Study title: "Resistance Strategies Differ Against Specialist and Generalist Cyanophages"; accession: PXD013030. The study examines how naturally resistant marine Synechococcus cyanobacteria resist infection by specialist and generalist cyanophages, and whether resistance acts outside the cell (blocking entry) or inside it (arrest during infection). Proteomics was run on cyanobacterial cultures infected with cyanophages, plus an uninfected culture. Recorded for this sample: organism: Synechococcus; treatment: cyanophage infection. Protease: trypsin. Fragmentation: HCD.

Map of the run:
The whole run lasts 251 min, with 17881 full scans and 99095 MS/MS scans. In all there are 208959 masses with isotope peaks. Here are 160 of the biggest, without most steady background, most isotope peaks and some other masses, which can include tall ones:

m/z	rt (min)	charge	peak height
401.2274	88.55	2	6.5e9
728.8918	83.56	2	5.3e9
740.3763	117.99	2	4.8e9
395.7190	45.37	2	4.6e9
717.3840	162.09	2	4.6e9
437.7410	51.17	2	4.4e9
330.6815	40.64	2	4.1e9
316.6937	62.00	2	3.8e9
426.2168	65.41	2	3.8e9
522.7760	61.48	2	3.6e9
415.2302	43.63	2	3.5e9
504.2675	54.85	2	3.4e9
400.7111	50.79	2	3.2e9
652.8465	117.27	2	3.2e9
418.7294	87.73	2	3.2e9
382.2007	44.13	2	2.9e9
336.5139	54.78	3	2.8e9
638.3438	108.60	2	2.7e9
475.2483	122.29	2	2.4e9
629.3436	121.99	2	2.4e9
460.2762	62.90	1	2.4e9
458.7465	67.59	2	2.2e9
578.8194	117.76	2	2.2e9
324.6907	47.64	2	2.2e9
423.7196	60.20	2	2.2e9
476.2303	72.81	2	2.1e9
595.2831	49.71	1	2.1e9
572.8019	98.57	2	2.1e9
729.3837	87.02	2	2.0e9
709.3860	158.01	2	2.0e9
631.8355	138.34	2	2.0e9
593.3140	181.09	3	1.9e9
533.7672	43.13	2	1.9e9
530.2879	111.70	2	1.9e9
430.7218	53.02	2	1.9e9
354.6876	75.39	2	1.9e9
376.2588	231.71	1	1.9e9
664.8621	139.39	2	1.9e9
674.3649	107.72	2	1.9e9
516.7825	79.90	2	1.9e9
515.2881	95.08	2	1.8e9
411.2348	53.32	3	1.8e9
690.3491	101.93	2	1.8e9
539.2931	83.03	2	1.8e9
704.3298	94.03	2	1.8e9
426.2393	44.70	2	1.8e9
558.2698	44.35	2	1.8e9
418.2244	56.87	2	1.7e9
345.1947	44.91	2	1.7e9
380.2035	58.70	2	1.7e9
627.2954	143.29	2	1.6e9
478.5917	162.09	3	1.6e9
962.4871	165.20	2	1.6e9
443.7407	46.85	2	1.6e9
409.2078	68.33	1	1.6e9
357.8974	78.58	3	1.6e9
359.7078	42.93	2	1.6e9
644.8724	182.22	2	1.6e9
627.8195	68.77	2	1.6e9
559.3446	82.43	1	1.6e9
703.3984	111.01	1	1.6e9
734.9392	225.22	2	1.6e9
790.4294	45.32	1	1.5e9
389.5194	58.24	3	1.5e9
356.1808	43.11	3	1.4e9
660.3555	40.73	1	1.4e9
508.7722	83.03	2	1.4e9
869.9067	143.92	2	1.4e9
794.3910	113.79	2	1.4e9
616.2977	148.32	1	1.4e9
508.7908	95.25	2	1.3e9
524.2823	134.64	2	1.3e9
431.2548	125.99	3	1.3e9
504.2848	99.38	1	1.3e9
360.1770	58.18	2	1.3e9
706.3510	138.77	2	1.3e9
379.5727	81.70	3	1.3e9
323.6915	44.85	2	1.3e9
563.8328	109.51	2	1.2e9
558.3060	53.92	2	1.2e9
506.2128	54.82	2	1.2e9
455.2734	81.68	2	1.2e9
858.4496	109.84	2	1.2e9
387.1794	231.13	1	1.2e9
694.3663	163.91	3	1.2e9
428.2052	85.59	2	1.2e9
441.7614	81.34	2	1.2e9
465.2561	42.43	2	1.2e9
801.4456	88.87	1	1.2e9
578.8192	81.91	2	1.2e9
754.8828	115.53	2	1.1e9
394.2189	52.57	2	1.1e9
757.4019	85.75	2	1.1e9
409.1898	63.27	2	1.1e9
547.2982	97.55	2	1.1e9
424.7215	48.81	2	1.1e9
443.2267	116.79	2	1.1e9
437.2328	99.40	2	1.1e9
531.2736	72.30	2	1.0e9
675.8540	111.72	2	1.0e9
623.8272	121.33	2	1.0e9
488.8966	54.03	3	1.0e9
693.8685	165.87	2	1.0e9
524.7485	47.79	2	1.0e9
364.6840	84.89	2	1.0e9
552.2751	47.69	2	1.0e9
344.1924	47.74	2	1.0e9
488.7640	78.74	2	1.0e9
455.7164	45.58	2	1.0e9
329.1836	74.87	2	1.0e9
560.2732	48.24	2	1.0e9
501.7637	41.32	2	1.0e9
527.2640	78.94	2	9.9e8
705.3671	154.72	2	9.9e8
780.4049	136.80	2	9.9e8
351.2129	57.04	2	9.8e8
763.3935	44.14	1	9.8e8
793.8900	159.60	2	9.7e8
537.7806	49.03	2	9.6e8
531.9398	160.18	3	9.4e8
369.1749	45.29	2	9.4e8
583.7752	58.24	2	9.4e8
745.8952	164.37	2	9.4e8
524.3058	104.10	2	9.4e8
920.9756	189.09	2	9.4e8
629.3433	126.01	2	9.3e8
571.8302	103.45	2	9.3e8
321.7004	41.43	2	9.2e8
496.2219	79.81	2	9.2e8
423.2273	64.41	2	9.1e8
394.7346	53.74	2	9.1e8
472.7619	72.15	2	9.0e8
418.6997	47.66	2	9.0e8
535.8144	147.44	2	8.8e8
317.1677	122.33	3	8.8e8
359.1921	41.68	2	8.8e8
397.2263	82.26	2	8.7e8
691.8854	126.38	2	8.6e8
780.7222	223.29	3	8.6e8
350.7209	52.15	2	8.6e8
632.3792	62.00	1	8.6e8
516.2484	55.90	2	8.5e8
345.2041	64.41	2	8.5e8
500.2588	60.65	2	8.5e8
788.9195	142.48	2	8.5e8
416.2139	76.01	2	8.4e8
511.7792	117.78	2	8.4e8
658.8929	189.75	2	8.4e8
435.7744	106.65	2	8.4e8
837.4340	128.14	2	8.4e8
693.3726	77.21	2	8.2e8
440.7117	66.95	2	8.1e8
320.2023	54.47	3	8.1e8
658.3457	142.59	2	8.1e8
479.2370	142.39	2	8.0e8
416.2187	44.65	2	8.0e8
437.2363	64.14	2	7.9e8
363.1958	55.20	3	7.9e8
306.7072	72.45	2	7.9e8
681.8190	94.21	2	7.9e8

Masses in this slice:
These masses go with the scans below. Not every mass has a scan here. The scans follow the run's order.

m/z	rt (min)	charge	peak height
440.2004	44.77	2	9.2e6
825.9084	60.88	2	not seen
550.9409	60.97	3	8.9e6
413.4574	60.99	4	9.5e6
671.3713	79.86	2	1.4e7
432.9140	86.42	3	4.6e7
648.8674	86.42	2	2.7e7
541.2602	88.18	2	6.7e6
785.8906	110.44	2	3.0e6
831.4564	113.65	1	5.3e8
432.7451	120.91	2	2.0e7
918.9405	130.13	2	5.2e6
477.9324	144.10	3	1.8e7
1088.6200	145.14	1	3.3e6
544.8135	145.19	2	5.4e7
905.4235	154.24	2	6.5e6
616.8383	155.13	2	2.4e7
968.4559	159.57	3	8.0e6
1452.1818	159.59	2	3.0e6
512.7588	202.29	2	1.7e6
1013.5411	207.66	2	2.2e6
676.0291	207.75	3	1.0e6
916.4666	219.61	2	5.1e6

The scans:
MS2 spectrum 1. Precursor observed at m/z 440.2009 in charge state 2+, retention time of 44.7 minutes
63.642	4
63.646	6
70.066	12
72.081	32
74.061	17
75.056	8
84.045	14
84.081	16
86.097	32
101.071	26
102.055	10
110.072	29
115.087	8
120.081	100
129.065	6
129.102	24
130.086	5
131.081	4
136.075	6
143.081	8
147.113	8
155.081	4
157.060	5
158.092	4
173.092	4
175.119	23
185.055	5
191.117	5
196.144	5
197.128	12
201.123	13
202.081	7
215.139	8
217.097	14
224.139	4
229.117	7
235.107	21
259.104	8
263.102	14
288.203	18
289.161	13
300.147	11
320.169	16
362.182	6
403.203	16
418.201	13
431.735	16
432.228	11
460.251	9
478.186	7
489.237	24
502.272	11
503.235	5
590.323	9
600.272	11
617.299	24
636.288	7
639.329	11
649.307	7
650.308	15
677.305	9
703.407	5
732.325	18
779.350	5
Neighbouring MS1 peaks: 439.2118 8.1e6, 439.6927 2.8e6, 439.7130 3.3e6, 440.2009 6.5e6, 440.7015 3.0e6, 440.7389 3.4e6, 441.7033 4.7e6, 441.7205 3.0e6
Fragment annotation: 175.119 y1 | 289.161 y2 | 418.201 y3 | 489.237 y4 | 617.299 y5 | 732.325 y6 | 263.102 b2 | 158.092 y1-17 | 600.272 y5-17 | 300.147 y5-18^2 | 235.107 a2 | 84.045 imm(E-18) | 101.071 imm(Q) | 102.055 imm(E) | 120.081 imm(F)
Candidate sequences:
1. FDQAENR [confident, 99%]

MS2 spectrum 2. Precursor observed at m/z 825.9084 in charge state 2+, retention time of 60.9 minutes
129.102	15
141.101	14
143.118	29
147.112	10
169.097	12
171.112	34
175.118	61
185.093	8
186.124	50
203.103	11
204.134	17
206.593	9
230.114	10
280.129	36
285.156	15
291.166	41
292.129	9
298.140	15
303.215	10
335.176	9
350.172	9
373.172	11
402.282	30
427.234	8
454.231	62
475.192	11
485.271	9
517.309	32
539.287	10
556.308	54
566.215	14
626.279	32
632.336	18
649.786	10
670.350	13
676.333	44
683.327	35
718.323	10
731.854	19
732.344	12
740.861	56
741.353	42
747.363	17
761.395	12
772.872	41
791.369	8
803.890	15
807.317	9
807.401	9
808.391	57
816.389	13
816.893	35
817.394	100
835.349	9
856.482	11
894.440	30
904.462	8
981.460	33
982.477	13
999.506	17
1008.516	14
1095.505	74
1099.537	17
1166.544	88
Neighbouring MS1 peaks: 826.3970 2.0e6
Fragment annotation: 175.118 y1 | 402.282 y3 | 517.309 y4 | 632.336 y5 | 747.363 y6 | 981.460 y8 | 1095.505 y9 | 1166.544 y10 | 676.333 y11^2 | 740.861 y12^2 | 171.112 b2 | 485.271 b4 | 556.308 b5 | 670.350 b6 | 731.854 y12-18^2 | 732.344 y12-17^2 | 539.287 b5-17 | 143.118 a2 | 817.394 prec-17^2
Candidate sequences:
1. AVEK(cam)ANSFDDDKVR [likely, 75%]

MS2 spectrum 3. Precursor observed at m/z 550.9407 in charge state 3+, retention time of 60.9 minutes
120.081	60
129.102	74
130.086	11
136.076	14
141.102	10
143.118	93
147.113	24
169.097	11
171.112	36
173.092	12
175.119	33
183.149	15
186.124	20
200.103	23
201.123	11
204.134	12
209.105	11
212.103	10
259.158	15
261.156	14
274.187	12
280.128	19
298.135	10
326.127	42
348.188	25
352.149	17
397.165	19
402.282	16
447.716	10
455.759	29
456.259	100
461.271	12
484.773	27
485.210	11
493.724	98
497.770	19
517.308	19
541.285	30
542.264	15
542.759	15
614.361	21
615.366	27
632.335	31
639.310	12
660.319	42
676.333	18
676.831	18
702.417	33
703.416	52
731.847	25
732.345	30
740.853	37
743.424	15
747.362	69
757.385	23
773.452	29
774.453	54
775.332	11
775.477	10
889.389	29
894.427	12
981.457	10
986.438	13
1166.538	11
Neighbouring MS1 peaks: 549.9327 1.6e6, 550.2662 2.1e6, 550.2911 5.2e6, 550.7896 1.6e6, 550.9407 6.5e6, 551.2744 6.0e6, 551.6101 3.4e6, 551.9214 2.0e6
Fragment annotation: 175.119 y1 | 274.187 y2 | 402.282 y3 | 517.308 y4 | 259.158 y4^2 | 632.335 y5 | 747.362 y6 | 894.427 y7 | 447.716 y7^2 | 981.457 y8 | 1166.538 y10 | 676.333 y11^2 | 740.853 y12^2 | 171.112 b2 | 757.385 b7 | 731.847 y12-18^2 | 732.345 y12-17^2 | 143.118 a2 | 120.081 imm(F) | 676.831 y11^2+i
Candidate sequences:
1. AVEK(cam)ANSFDDDKVR [probable, 85%]

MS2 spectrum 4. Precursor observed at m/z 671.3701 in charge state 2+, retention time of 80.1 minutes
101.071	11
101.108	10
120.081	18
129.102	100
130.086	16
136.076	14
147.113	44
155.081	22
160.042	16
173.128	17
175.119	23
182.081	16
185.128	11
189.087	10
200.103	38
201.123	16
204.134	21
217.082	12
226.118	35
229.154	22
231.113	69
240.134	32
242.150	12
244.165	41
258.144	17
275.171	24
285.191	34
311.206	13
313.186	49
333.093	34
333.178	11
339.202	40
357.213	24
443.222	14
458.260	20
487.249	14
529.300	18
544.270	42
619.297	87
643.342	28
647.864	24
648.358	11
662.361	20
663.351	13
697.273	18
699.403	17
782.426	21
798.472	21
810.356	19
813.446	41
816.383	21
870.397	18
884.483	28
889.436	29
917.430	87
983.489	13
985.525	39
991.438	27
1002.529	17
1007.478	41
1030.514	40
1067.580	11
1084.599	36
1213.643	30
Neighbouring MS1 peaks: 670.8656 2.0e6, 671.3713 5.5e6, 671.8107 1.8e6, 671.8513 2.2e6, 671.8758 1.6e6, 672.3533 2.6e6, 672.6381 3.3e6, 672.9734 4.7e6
Fragment annotation: 147.113 y1 | 204.134 y2 | 275.171 y3 | 487.249 y5 | 544.270 y6 | 643.342 y7 | 813.446 y9 | 884.483 y10 | 985.525 y11 | 1084.599 y12 | 1213.643 y13 | 258.144 b2 | 357.213 b3 | 458.260 b4 | 529.300 b5 | 699.403 b7 | 798.472 b8 | 1067.580 b11 | 129.102 y1-18 | 130.086 y1-17 | 240.134 b2-18 | 339.202 b3-18 | 101.108 a1 | 662.361 prec-18^2 | 242.150 int. AGL
Candidate sequences:
1. KEVTAGLVGPDAGK [confident, 99%]

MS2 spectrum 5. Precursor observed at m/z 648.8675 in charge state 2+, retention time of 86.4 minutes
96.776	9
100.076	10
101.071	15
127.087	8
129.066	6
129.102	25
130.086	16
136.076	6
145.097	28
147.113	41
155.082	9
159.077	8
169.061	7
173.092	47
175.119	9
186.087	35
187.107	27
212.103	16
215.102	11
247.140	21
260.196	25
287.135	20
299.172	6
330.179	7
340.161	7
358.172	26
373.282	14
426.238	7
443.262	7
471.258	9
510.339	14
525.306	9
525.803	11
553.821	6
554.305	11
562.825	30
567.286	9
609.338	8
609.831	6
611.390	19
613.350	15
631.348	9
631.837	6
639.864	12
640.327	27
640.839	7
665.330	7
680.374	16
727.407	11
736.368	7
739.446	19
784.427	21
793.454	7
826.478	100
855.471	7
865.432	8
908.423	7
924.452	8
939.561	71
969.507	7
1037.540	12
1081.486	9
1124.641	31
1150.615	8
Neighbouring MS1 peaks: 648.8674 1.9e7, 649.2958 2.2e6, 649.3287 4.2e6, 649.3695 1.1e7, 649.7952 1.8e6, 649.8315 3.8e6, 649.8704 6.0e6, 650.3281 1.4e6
Fragment annotation: 147.113 y1 | 260.196 y2 | 373.282 y3 | 510.339 y4 | 611.390 y5 | 739.446 y6 | 826.478 y7 | 939.561 y8 | 1124.641 y10 | 562.825 y10^2 | 613.350 y11^2 | 173.092 b2 | 358.172 b4 | 471.258 b5 | 924.452 b9 | 1037.540 b10 | 1150.615 b11 | 129.102 y1-18 | 130.086 y1-17 | 525.306 y9-18^2 | 525.803 y9-17^2 | 553.821 y10-18^2 | 155.082 b2-18 | 212.103 b3-18 | 340.161 b4-18 | 145.097 a2 | 330.179 a4 | 443.262 a5 | 639.864 prec-18^2 | 159.077 int. TG | 186.087 int. GQ | 287.135 int. TGQ | 299.172 int. GQL | 101.071 imm(Q)
Candidate sequences:
1. ATGQLSQTHLLK [confident, 99%]

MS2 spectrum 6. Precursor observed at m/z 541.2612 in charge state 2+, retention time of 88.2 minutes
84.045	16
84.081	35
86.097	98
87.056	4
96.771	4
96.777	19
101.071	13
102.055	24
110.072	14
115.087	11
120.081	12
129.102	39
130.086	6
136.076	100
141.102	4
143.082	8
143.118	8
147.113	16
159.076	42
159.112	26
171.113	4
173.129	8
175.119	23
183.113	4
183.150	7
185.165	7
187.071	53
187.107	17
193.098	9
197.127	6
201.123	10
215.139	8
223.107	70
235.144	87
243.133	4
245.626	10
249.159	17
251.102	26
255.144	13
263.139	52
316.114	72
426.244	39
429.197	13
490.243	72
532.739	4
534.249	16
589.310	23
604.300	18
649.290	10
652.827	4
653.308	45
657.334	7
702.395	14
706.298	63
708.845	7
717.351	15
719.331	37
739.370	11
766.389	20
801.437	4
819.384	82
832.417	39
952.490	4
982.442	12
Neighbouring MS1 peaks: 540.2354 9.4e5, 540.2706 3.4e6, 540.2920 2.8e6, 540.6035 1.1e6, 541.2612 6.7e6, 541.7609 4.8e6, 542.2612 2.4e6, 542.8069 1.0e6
Fragment annotation: nothing assigned
Candidate sequences: no reliable match

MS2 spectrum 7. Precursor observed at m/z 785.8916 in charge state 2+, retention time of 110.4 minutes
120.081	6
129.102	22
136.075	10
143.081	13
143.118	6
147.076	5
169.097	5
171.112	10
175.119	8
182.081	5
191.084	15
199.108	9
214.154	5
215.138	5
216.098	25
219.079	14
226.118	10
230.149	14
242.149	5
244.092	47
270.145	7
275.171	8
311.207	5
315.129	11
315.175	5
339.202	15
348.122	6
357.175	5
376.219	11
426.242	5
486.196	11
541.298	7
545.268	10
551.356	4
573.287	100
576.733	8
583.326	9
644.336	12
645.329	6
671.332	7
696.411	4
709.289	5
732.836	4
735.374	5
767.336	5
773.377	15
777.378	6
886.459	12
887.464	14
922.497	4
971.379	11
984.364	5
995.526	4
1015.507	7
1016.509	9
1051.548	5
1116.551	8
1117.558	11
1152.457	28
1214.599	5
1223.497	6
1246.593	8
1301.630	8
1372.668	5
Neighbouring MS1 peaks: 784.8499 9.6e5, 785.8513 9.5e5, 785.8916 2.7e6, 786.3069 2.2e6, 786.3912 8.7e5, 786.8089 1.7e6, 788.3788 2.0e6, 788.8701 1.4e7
Fragment annotation: 147.076 y1 | 275.171 y2 | 376.219 y3 | 922.497 y8 | 1051.548 y9 | 1214.599 y10 | 1301.630 y11 | 1372.668 y12 | 735.374 y13^2 | 199.108 b2 | 270.145 b3 | 357.175 b4 | 171.112 a2 | 242.149 a3 | 777.378 prec-17^2 | 136.075 imm(Y)
Candidate sequences:
1. TPASYEYNVAVTKQ [confident, 98%]

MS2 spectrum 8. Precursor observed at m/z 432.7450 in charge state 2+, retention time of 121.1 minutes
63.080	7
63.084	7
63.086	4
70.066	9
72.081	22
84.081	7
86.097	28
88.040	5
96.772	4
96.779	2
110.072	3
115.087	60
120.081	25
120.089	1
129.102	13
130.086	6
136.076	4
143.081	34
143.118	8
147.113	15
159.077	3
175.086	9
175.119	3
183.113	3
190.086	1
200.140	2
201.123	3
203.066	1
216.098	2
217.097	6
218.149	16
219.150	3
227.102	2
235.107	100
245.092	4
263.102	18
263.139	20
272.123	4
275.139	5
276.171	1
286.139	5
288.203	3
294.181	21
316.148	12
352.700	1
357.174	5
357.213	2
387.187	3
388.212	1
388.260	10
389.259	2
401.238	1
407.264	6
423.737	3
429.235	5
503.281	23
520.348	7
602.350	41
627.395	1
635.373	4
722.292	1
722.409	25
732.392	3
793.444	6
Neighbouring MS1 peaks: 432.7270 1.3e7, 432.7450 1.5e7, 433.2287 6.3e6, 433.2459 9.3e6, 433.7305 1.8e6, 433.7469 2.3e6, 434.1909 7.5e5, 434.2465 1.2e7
Fragment annotation: 147.113 y1 | 294.181 y2 | 407.264 y3 | 520.348 y4 | 635.373 y5 | 722.409 y6 | 793.444 y7 | 143.081 b2 | 129.102 y1-18 | 130.086 y1-17 | 276.171 y2-18 | 352.700 y6-18^2 | 115.087 a2 | 423.737 prec-18^2 | 316.148 int. SDL | 387.187 int. ASDL | 429.235 int. SDLI | 84.081 imm(K-17) | 86.097 imm(L/I) | 88.040 imm(D) | 120.081 imm(F)
Candidate sequences:
1. AASDLIFK [confident, 99%]

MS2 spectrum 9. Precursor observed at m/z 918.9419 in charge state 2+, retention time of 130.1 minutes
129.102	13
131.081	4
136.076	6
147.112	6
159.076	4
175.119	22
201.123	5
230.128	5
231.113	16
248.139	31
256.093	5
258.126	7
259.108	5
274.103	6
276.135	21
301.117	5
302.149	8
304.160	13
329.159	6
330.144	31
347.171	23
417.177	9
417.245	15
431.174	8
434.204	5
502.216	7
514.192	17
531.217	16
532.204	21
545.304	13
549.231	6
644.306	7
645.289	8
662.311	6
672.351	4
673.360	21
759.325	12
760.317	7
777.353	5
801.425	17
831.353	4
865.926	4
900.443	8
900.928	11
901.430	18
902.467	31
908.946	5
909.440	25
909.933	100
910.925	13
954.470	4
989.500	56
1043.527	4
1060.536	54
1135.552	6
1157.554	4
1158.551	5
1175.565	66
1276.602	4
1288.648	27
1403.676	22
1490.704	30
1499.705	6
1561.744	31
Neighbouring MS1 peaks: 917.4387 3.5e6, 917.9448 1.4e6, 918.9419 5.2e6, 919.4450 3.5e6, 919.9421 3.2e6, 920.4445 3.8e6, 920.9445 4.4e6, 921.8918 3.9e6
Fragment annotation: 175.119 y1 | 304.160 y2 | 417.245 y3 | 545.304 y4 | 673.360 y5 | 801.425 y6 | 902.467 y7 | 989.500 y8 | 1060.536 y9 | 1175.565 y10 | 1288.648 y11 | 1403.676 y12 | 1490.704 y13 | 1561.744 y14 | 276.135 b2 | 347.171 b3 | 434.204 b4 | 549.231 b5 | 662.311 b6 | 1157.554 y10-18 | 258.126 b2-18 | 259.108 b2-17 | 329.159 b3-18 | 330.144 b3-17 | 417.177 b4-17 | 531.217 b5-18 | 532.204 b5-17 | 644.306 b6-18 | 645.289 b6-17 | 759.325 b7-18 | 760.317 b7-17 | 831.353 b8-17 | 248.139 a2 | 909.933 prec-18^2 | 131.081 int. AS-28 | 159.076 int. AS | 256.093 int. ASD-18 | 274.103 int. ASD | 431.174 int. SDLD | 1158.551 y10-18+i
Candidate sequences:
1. QFASDLDASTQQQLER [confident, 99%]

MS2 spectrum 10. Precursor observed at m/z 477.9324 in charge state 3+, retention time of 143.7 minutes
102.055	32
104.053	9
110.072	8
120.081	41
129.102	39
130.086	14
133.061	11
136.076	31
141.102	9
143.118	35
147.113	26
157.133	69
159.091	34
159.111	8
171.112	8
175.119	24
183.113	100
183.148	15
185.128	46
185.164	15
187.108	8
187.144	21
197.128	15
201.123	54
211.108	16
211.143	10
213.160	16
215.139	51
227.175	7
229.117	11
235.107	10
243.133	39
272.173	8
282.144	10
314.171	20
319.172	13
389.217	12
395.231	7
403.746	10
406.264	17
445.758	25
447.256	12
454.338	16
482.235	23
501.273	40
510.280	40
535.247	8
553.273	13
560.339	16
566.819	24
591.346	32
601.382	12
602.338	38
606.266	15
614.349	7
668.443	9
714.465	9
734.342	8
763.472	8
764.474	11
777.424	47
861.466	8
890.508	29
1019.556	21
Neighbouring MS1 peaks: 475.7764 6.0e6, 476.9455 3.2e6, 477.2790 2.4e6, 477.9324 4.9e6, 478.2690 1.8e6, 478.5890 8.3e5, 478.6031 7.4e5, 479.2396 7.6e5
Fragment annotation: 147.113 y1 | 591.346 y5 | 777.424 y6 | 389.217 y6^2 | 890.508 y7 | 445.758 y7^2 | 1019.556 y8 | 510.280 y8^2 | 566.819 y9^2 | 602.338 y10^2 | 229.117 b2 | 129.102 y1-18 | 130.086 y1-17 | 501.273 y8-18^2 | 211.108 b2-18 | 282.144 b3-18 | 395.231 b4-18 | 102.055 a1 | 201.123 a2 | 314.171 int. ALE | 159.091 imm(W)
Candidate sequences:
1. EVALELWNTTKK [confident, 99%]
Probably co-isolated: KLVIPPDLAYGSR [z=3] - 175.119 y1 | 319.172 y3 | 454.338 b4 | 482.235 y4 | 553.273 y5 | 763.472 b7

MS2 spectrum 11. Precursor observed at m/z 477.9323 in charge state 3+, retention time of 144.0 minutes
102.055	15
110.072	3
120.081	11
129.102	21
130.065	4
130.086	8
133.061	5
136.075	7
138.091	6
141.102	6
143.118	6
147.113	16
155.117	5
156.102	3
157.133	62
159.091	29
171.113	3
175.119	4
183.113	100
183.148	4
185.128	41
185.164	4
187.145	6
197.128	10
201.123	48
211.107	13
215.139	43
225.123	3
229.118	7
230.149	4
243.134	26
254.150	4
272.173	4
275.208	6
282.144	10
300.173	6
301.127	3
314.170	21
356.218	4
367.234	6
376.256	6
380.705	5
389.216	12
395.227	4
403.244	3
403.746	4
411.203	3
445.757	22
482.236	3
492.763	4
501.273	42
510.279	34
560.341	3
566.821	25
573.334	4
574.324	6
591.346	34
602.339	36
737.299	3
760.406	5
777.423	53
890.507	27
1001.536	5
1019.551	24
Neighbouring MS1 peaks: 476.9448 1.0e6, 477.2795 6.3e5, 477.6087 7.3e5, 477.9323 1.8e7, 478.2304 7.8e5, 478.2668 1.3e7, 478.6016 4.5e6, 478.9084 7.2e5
The same precursor as scan 10 and at about the same time. The peaks in common include that scan's y6, y6^2, y7, y7^2, y8, y8^2, y9^2 and y10^2.
Fragment annotation: 147.113 y1 | 275.208 y2 | 376.256 y3 | 591.346 y5 | 777.423 y6 | 389.216 y6^2 | 890.507 y7 | 445.757 y7^2 | 1019.551 y8 | 510.279 y8^2 | 566.821 y9^2 | 602.339 y10^2 | 229.118 b2 | 129.102 y1-18 | 130.086 y1-17 | 230.149 y4-18^2 | 573.334 y5-18 | 574.324 y5-17 | 380.705 y6-17^2 | 1001.536 y8-18 | 501.273 y8-18^2 | 211.107 b2-18 | 282.144 b3-18 | 395.227 b4-18 | 102.055 a1 | 201.123 a2 | 143.118 int. VA-28 | 157.133 int. AL-28 | 171.113 int. VA | 185.128 int. AL | 215.139 int. LE-28 | 225.123 int. LE-18 | 243.134 int. LE | 272.173 int. LW-28 | 300.173 int. LW | 301.127 int. WN | 314.170 int. ALE | 356.218 int. LEL | 159.091 imm(W)
Candidate sequences:
1. EVALELWNTTKK [confident, 99%]

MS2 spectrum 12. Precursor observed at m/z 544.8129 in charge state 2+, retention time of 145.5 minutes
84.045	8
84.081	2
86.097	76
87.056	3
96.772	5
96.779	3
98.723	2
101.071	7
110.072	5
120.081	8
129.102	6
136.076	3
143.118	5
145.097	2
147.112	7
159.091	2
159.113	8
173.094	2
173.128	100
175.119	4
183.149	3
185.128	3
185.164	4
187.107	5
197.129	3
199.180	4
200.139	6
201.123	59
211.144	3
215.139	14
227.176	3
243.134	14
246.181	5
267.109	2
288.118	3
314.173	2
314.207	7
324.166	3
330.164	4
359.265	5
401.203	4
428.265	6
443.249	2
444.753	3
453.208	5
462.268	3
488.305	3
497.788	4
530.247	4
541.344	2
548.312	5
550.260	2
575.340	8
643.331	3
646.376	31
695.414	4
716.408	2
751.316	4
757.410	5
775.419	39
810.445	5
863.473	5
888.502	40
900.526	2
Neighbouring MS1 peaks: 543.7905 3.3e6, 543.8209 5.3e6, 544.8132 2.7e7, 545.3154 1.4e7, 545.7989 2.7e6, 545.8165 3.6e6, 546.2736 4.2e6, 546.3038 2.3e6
Fragment annotation: 147.112 y1 | 246.181 y2 | 359.265 y3 | 488.305 y4 | 575.340 y5 | 646.376 y6 | 775.419 y7 | 888.502 y8 | 444.753 y8^2 | 201.123 b2 | 314.207 b3 | 443.249 b4 | 129.102 y1-18 | 757.410 y7-18 | 173.128 a2 | 199.180 int. LL-28 | 215.139 int. LE-28 | 227.176 int. LL | 243.134 int. LE | 288.118 int. EAS | 314.173 int. LEA | 330.164 int. SEL | 401.203 int. LEAS | 84.045 imm(E-18) | 84.081 imm(K-17) | 86.097 imm(L/I)
Candidate sequences:
1. SLLEASELVK [confident, 99%]

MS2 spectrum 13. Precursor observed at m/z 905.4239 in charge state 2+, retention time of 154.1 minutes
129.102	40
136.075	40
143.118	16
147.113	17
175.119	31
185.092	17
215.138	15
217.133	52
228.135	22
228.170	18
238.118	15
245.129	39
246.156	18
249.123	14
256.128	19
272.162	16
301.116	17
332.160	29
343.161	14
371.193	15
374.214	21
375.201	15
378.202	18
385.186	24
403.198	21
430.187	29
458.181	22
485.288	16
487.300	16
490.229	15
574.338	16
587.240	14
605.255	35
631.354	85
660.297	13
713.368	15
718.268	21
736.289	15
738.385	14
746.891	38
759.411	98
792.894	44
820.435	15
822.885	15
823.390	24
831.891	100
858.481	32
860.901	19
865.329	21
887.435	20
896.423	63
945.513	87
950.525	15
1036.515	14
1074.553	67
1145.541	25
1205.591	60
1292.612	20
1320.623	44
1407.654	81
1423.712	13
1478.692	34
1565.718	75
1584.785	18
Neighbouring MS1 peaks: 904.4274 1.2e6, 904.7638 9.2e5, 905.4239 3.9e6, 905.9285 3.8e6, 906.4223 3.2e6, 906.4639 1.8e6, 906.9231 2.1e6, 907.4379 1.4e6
Fragment annotation: 246.156 y2 | 374.214 y3 | 487.300 y4 | 574.338 y5 | 631.354 y6 | 759.411 y7 | 858.481 y8 | 945.513 y9 | 1074.553 y10 | 1205.591 y11 | 1320.623 y12 | 1407.654 y13 | 1478.692 y14 | 1565.718 y15 | 831.891 y16^2 | 245.129 b2 | 332.160 b3 | 403.198 b4 | 490.229 b5 | 605.255 b6 | 736.289 b7 | 865.329 b8 | 860.901 b16^2 | 822.885 y16-18^2 | 385.186 b4-18 | 587.240 b6-18 | 217.133 a2 | 375.201 a4 | 896.423 prec-18^2 | 185.092 int. PS | 228.135 int. VQ | 238.118 int. PSA-18 | 256.128 int. PSA | 343.161 int. PSAS | 823.390 y16-18^2+i
Candidate sequences:
1. FPSASDMESVQGSIQRA [confident, 99%]

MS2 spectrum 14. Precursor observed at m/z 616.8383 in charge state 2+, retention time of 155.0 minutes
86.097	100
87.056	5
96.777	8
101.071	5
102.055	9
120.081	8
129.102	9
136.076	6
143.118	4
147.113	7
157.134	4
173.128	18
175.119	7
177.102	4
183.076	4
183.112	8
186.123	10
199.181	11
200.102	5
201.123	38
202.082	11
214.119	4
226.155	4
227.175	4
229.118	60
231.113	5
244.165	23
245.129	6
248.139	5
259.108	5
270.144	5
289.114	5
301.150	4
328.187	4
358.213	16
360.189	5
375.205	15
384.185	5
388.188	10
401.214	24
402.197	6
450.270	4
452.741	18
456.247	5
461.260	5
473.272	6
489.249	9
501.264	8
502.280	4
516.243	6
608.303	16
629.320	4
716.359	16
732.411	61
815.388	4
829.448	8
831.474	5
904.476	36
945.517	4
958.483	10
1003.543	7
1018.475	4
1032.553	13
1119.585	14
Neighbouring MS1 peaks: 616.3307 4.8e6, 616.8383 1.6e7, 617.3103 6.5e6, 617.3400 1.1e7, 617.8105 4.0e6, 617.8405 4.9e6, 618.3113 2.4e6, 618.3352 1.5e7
Fragment annotation: 147.113 y1 | 450.270 y4 | 904.476 y8 | 452.741 y8^2 | 1003.543 y9 | 502.280 y9^2 | 229.118 b2 | 328.187 b3 | 129.102 y1-18 | 201.123 a2 | 102.055 imm(E) | 120.081 imm(F)
Candidate sequences:
1. VEVPEEVFGVK selected as M+1 [unlikely, 30%]

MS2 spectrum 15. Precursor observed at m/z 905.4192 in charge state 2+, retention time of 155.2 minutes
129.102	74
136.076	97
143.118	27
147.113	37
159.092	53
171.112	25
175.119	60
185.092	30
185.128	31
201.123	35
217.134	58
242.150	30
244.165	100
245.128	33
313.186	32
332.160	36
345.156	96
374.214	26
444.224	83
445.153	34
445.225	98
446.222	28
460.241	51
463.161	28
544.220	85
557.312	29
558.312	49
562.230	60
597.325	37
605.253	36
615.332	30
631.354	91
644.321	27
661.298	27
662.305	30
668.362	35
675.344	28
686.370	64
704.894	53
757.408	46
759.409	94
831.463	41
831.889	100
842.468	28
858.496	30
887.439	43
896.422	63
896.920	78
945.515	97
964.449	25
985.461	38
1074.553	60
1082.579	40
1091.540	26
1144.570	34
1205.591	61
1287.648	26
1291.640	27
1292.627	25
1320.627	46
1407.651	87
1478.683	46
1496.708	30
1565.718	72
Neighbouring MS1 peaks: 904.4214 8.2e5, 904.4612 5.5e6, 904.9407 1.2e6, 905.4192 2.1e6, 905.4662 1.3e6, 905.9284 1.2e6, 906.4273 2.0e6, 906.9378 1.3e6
The same precursor as scan 13. The peaks in common include scan 13's y9, y10, y11, y12, y13, y14, y15 and y16^2.
Fragment annotation: 374.214 y3 | 631.354 y6 | 759.409 y7 | 945.515 y9 | 1074.553 y10 | 1205.591 y11 | 1320.627 y12 | 1407.651 y13 | 1478.683 y14 | 1565.718 y15 | 831.889 y16^2 | 245.128 b2 | 332.160 b3 | 605.253 b6 | 217.134 a2 | 896.422 prec-18^2 | 896.920 prec-18^2+i
Candidate sequences:
1. FPSASDMESVQGSIQRA [probable, 90%]

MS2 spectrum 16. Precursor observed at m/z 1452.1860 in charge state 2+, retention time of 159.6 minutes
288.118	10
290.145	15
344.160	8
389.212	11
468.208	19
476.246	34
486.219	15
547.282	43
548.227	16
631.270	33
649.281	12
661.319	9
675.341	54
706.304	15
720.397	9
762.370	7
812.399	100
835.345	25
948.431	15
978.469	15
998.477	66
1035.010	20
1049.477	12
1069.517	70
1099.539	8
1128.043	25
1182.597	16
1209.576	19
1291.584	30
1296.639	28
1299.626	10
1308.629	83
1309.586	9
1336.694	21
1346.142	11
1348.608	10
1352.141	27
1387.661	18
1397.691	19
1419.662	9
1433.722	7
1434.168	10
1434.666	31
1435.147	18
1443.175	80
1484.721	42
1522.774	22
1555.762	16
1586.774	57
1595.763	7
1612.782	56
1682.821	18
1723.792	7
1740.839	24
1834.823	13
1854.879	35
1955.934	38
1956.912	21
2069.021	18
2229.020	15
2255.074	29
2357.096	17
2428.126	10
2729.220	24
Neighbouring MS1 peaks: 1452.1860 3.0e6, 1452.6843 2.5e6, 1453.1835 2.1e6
Fragment annotation: 290.145 y2 | 389.212 y3 | 476.246 y4 | 547.282 y5 | 675.341 y6 | 812.399 y7 | 998.477 y8 | 1069.517 y9 | 1182.597 y10 | 1296.639 y11 | 1397.691 y12 | 1484.721 y13 | 1555.762 y14 | 1612.782 y15 | 1740.839 y16 | 1854.879 y17 | 1955.934 y18 | 978.469 y18^2 | 2069.021 y19 | 1035.010 y19^2 | 1099.539 y20^2 | 2255.074 y21 | 1128.043 y21^2 | 1209.576 y22^2 | 1308.629 y24^2 | 1352.141 y25^2 | 1387.661 y26^2 | 288.118 b3 | 486.219 b5 | 649.281 b6 | 706.304 b7 | 835.345 b8 | 948.431 b9 | 1049.477 b10 | 1291.584 b12 | 1348.608 b13 | 1834.823 b18 | 2229.020 b21 | 2357.096 b22 | 2428.126 b23 | 2729.220 b26 | 1595.763 y15-17 | 1299.626 y24-18^2 | 468.208 b5-18 | 631.270 b6-18 | 1443.175 prec-18^2 | 661.319 int. PTYGEL
Candidate sequences:
1. (ac)-SASPTYGELTNQGASTNIAWHQASVDR [confident, 99%]

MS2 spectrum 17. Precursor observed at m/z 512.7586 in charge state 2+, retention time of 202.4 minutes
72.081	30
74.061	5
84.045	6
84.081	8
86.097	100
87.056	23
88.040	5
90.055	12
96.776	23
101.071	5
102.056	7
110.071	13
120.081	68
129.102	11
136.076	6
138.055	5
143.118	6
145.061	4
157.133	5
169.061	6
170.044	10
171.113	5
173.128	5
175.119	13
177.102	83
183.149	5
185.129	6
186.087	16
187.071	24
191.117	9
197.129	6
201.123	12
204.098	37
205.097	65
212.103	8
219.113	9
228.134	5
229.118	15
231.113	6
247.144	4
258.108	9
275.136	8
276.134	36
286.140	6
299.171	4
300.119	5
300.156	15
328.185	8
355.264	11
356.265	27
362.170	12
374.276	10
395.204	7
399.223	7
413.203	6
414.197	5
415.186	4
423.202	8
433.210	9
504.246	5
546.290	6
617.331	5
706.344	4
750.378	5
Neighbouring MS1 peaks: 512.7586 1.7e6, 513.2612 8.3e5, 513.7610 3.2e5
Fragment annotation: 90.055 y1 | 204.098 y2 | 275.136 y3 | 205.097 b2 | 276.134 b3 | 423.202 b4 | 750.378 b7 | 186.087 y2-18 | 187.071 y2-17 | 258.108 y3-17 | 177.102 a2 | 395.204 a4 | 504.246 prec-17^2 | 157.133 int. LA-28 | 185.129 int. LA | 191.117 int. FA-28 | 201.123 int. DL-28 | 219.113 int. FA | 229.118 int. DL | 247.144 int. FV | 299.171 int. LAN | 300.156 int. DLA | 328.185 int. VDL | 362.170 int. FVD | 399.223 int. VDLA | 414.197 int. DLAN | 433.210 int. AFVD | 72.081 imm(V) | 86.097 imm(L/I) | 87.056 imm(N) | 88.040 imm(D) | 120.081 imm(F)
Candidate sequences:
1. GFAFVDLANA [confident, 99%]

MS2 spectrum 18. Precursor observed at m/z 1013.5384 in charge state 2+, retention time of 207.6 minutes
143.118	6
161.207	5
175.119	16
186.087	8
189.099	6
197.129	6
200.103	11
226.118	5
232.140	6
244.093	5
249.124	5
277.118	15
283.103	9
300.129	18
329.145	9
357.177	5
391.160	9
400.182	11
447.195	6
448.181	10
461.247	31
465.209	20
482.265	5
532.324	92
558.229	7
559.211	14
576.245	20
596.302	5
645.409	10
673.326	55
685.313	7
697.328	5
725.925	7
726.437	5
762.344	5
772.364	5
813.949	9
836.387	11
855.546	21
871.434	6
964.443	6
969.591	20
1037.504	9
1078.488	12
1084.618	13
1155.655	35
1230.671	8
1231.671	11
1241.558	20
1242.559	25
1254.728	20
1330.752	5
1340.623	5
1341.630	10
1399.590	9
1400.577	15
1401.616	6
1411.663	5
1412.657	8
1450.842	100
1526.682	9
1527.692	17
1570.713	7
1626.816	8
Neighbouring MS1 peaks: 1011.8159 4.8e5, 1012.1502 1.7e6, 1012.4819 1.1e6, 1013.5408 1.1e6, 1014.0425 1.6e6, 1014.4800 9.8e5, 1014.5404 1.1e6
Fragment annotation: 175.119 y1 | 532.324 y4 | 645.409 y5 | 855.546 y7 | 969.591 y8 | 1084.618 y9 | 1155.655 y10 | 1254.728 y11 | 1450.842 y13 | 725.925 y13^2 | 277.118 b2 | 391.160 b3 | 448.181 b4 | 576.245 b5 | 772.364 b7 | 871.434 b8 | 558.229 b5-18 | 559.211 b5-17 | 249.124 a2 | 186.087 int. GQ | 197.129 int. PV | 226.118 int. QP | 244.093 int. EN | 300.129 int. NGQ | 400.182 int. VADN | 482.265 int. PVVAD | 596.302 int. PVVADN
Candidate sequences:
1. FENGQPVVADNPIIPFIR [confident, 99%]

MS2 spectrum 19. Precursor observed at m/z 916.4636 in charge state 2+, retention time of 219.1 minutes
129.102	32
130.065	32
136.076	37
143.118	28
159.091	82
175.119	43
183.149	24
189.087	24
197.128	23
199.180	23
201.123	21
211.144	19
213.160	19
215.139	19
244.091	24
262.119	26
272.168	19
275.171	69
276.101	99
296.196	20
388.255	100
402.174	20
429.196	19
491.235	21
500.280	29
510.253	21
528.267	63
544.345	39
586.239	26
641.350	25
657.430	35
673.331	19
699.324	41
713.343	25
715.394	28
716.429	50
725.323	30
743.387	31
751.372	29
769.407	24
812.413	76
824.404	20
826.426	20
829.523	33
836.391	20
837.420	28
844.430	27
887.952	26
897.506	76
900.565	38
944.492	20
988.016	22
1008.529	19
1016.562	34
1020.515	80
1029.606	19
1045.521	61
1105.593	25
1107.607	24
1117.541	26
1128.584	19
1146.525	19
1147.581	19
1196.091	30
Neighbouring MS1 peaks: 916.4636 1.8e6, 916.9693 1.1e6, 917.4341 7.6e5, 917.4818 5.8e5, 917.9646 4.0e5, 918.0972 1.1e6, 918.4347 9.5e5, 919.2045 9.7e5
Fragment annotation: 725.323 y7 | 824.404 y8 | 1020.515 y10 | 713.343 b6 | 812.413 b7 | 1008.529 b9 | 1107.607 b10 | 199.180 a2 | 159.091 imm(W)
Candidate sequences:
1. LIDQDQVPVVFGGWTSA [possible, 60%]

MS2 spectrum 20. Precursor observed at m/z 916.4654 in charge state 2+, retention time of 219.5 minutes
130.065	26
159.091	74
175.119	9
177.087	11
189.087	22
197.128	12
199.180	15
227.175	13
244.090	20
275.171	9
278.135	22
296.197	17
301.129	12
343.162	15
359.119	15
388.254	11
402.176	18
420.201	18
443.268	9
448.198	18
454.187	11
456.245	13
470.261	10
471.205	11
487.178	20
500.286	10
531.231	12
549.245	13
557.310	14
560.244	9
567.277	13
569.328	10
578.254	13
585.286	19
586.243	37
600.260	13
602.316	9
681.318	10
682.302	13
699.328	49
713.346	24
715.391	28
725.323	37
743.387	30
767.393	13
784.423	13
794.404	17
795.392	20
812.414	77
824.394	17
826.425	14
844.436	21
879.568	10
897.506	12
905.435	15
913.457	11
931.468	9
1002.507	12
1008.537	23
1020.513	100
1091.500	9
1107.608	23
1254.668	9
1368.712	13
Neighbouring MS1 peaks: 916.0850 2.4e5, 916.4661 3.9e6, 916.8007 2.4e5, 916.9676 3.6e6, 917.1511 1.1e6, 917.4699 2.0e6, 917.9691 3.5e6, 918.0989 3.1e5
Fragment annotation: 177.087 y2 | 278.135 y3 | 578.254 y6 | 725.323 y7 | 824.394 y8 | 1020.513 y10 | 227.175 b2 | 470.261 b4 | 585.286 b5 | 713.346 b6 | 812.414 b7 | 1008.537 b9 | 1107.608 b10 | 1254.668 b11 | 1368.712 b13 | 560.244 y6-18 | 1002.507 y10-18 | 567.277 b5-18 | 794.404 b7-18 | 795.392 b7-17 | 199.180 a2 | 784.423 a7 | 189.087 int. TS | 197.128 int. VP | 244.090 int. DQ | 296.197 int. VPV | 301.129 int. GGW | 343.162 int. DQV | 359.119 int. DQD | 402.176 int. GGWT | 448.198 int. FGGW | 487.178 int. DQDQ | 500.286 int. PVVFG | 557.310 int. PVVFGG | 159.091 imm(W)
Candidate sequences:
1. LIDQDQVPVVFGGWTSA [confident, 99%]

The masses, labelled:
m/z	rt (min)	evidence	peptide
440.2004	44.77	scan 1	FDQAENR
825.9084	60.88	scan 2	AVEK(cam)ANSFDDDKVR (uncertain)
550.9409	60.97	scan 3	AVEK(cam)ANSFDDDKVR
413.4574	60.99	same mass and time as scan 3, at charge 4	AVEK(cam)ANSFDDDKVR
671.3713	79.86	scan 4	KEVTAGLVGPDAGK
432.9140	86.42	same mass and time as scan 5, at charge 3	ATGQLSQTHLLK
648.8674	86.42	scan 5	ATGQLSQTHLLK
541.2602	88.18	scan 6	no label
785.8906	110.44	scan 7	TPASYEYNVAVTKQ
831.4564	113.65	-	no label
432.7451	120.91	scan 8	AASDLIFK
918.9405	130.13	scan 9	QFASDLDASTQQQLER
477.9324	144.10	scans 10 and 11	EVALELWNTTKK
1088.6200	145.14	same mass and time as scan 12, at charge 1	SLLEASELVK
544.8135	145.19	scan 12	SLLEASELVK
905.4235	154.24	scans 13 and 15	FPSASDMESVQGSIQRA
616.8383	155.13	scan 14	VEVPEEVFGVK selected as M+1 (only a guess)
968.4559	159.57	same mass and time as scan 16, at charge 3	(ac)-SASPTYGELTNQGASTNIAWHQASVDR
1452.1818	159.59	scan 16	(ac)-SASPTYGELTNQGASTNIAWHQASVDR
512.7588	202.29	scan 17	GFAFVDLANA
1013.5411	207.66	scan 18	FENGQPVVADNPIIPFIR
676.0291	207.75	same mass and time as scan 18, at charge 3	FENGQPVVADNPIIPFIR
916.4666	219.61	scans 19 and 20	LIDQDQVPVVFGGWTSA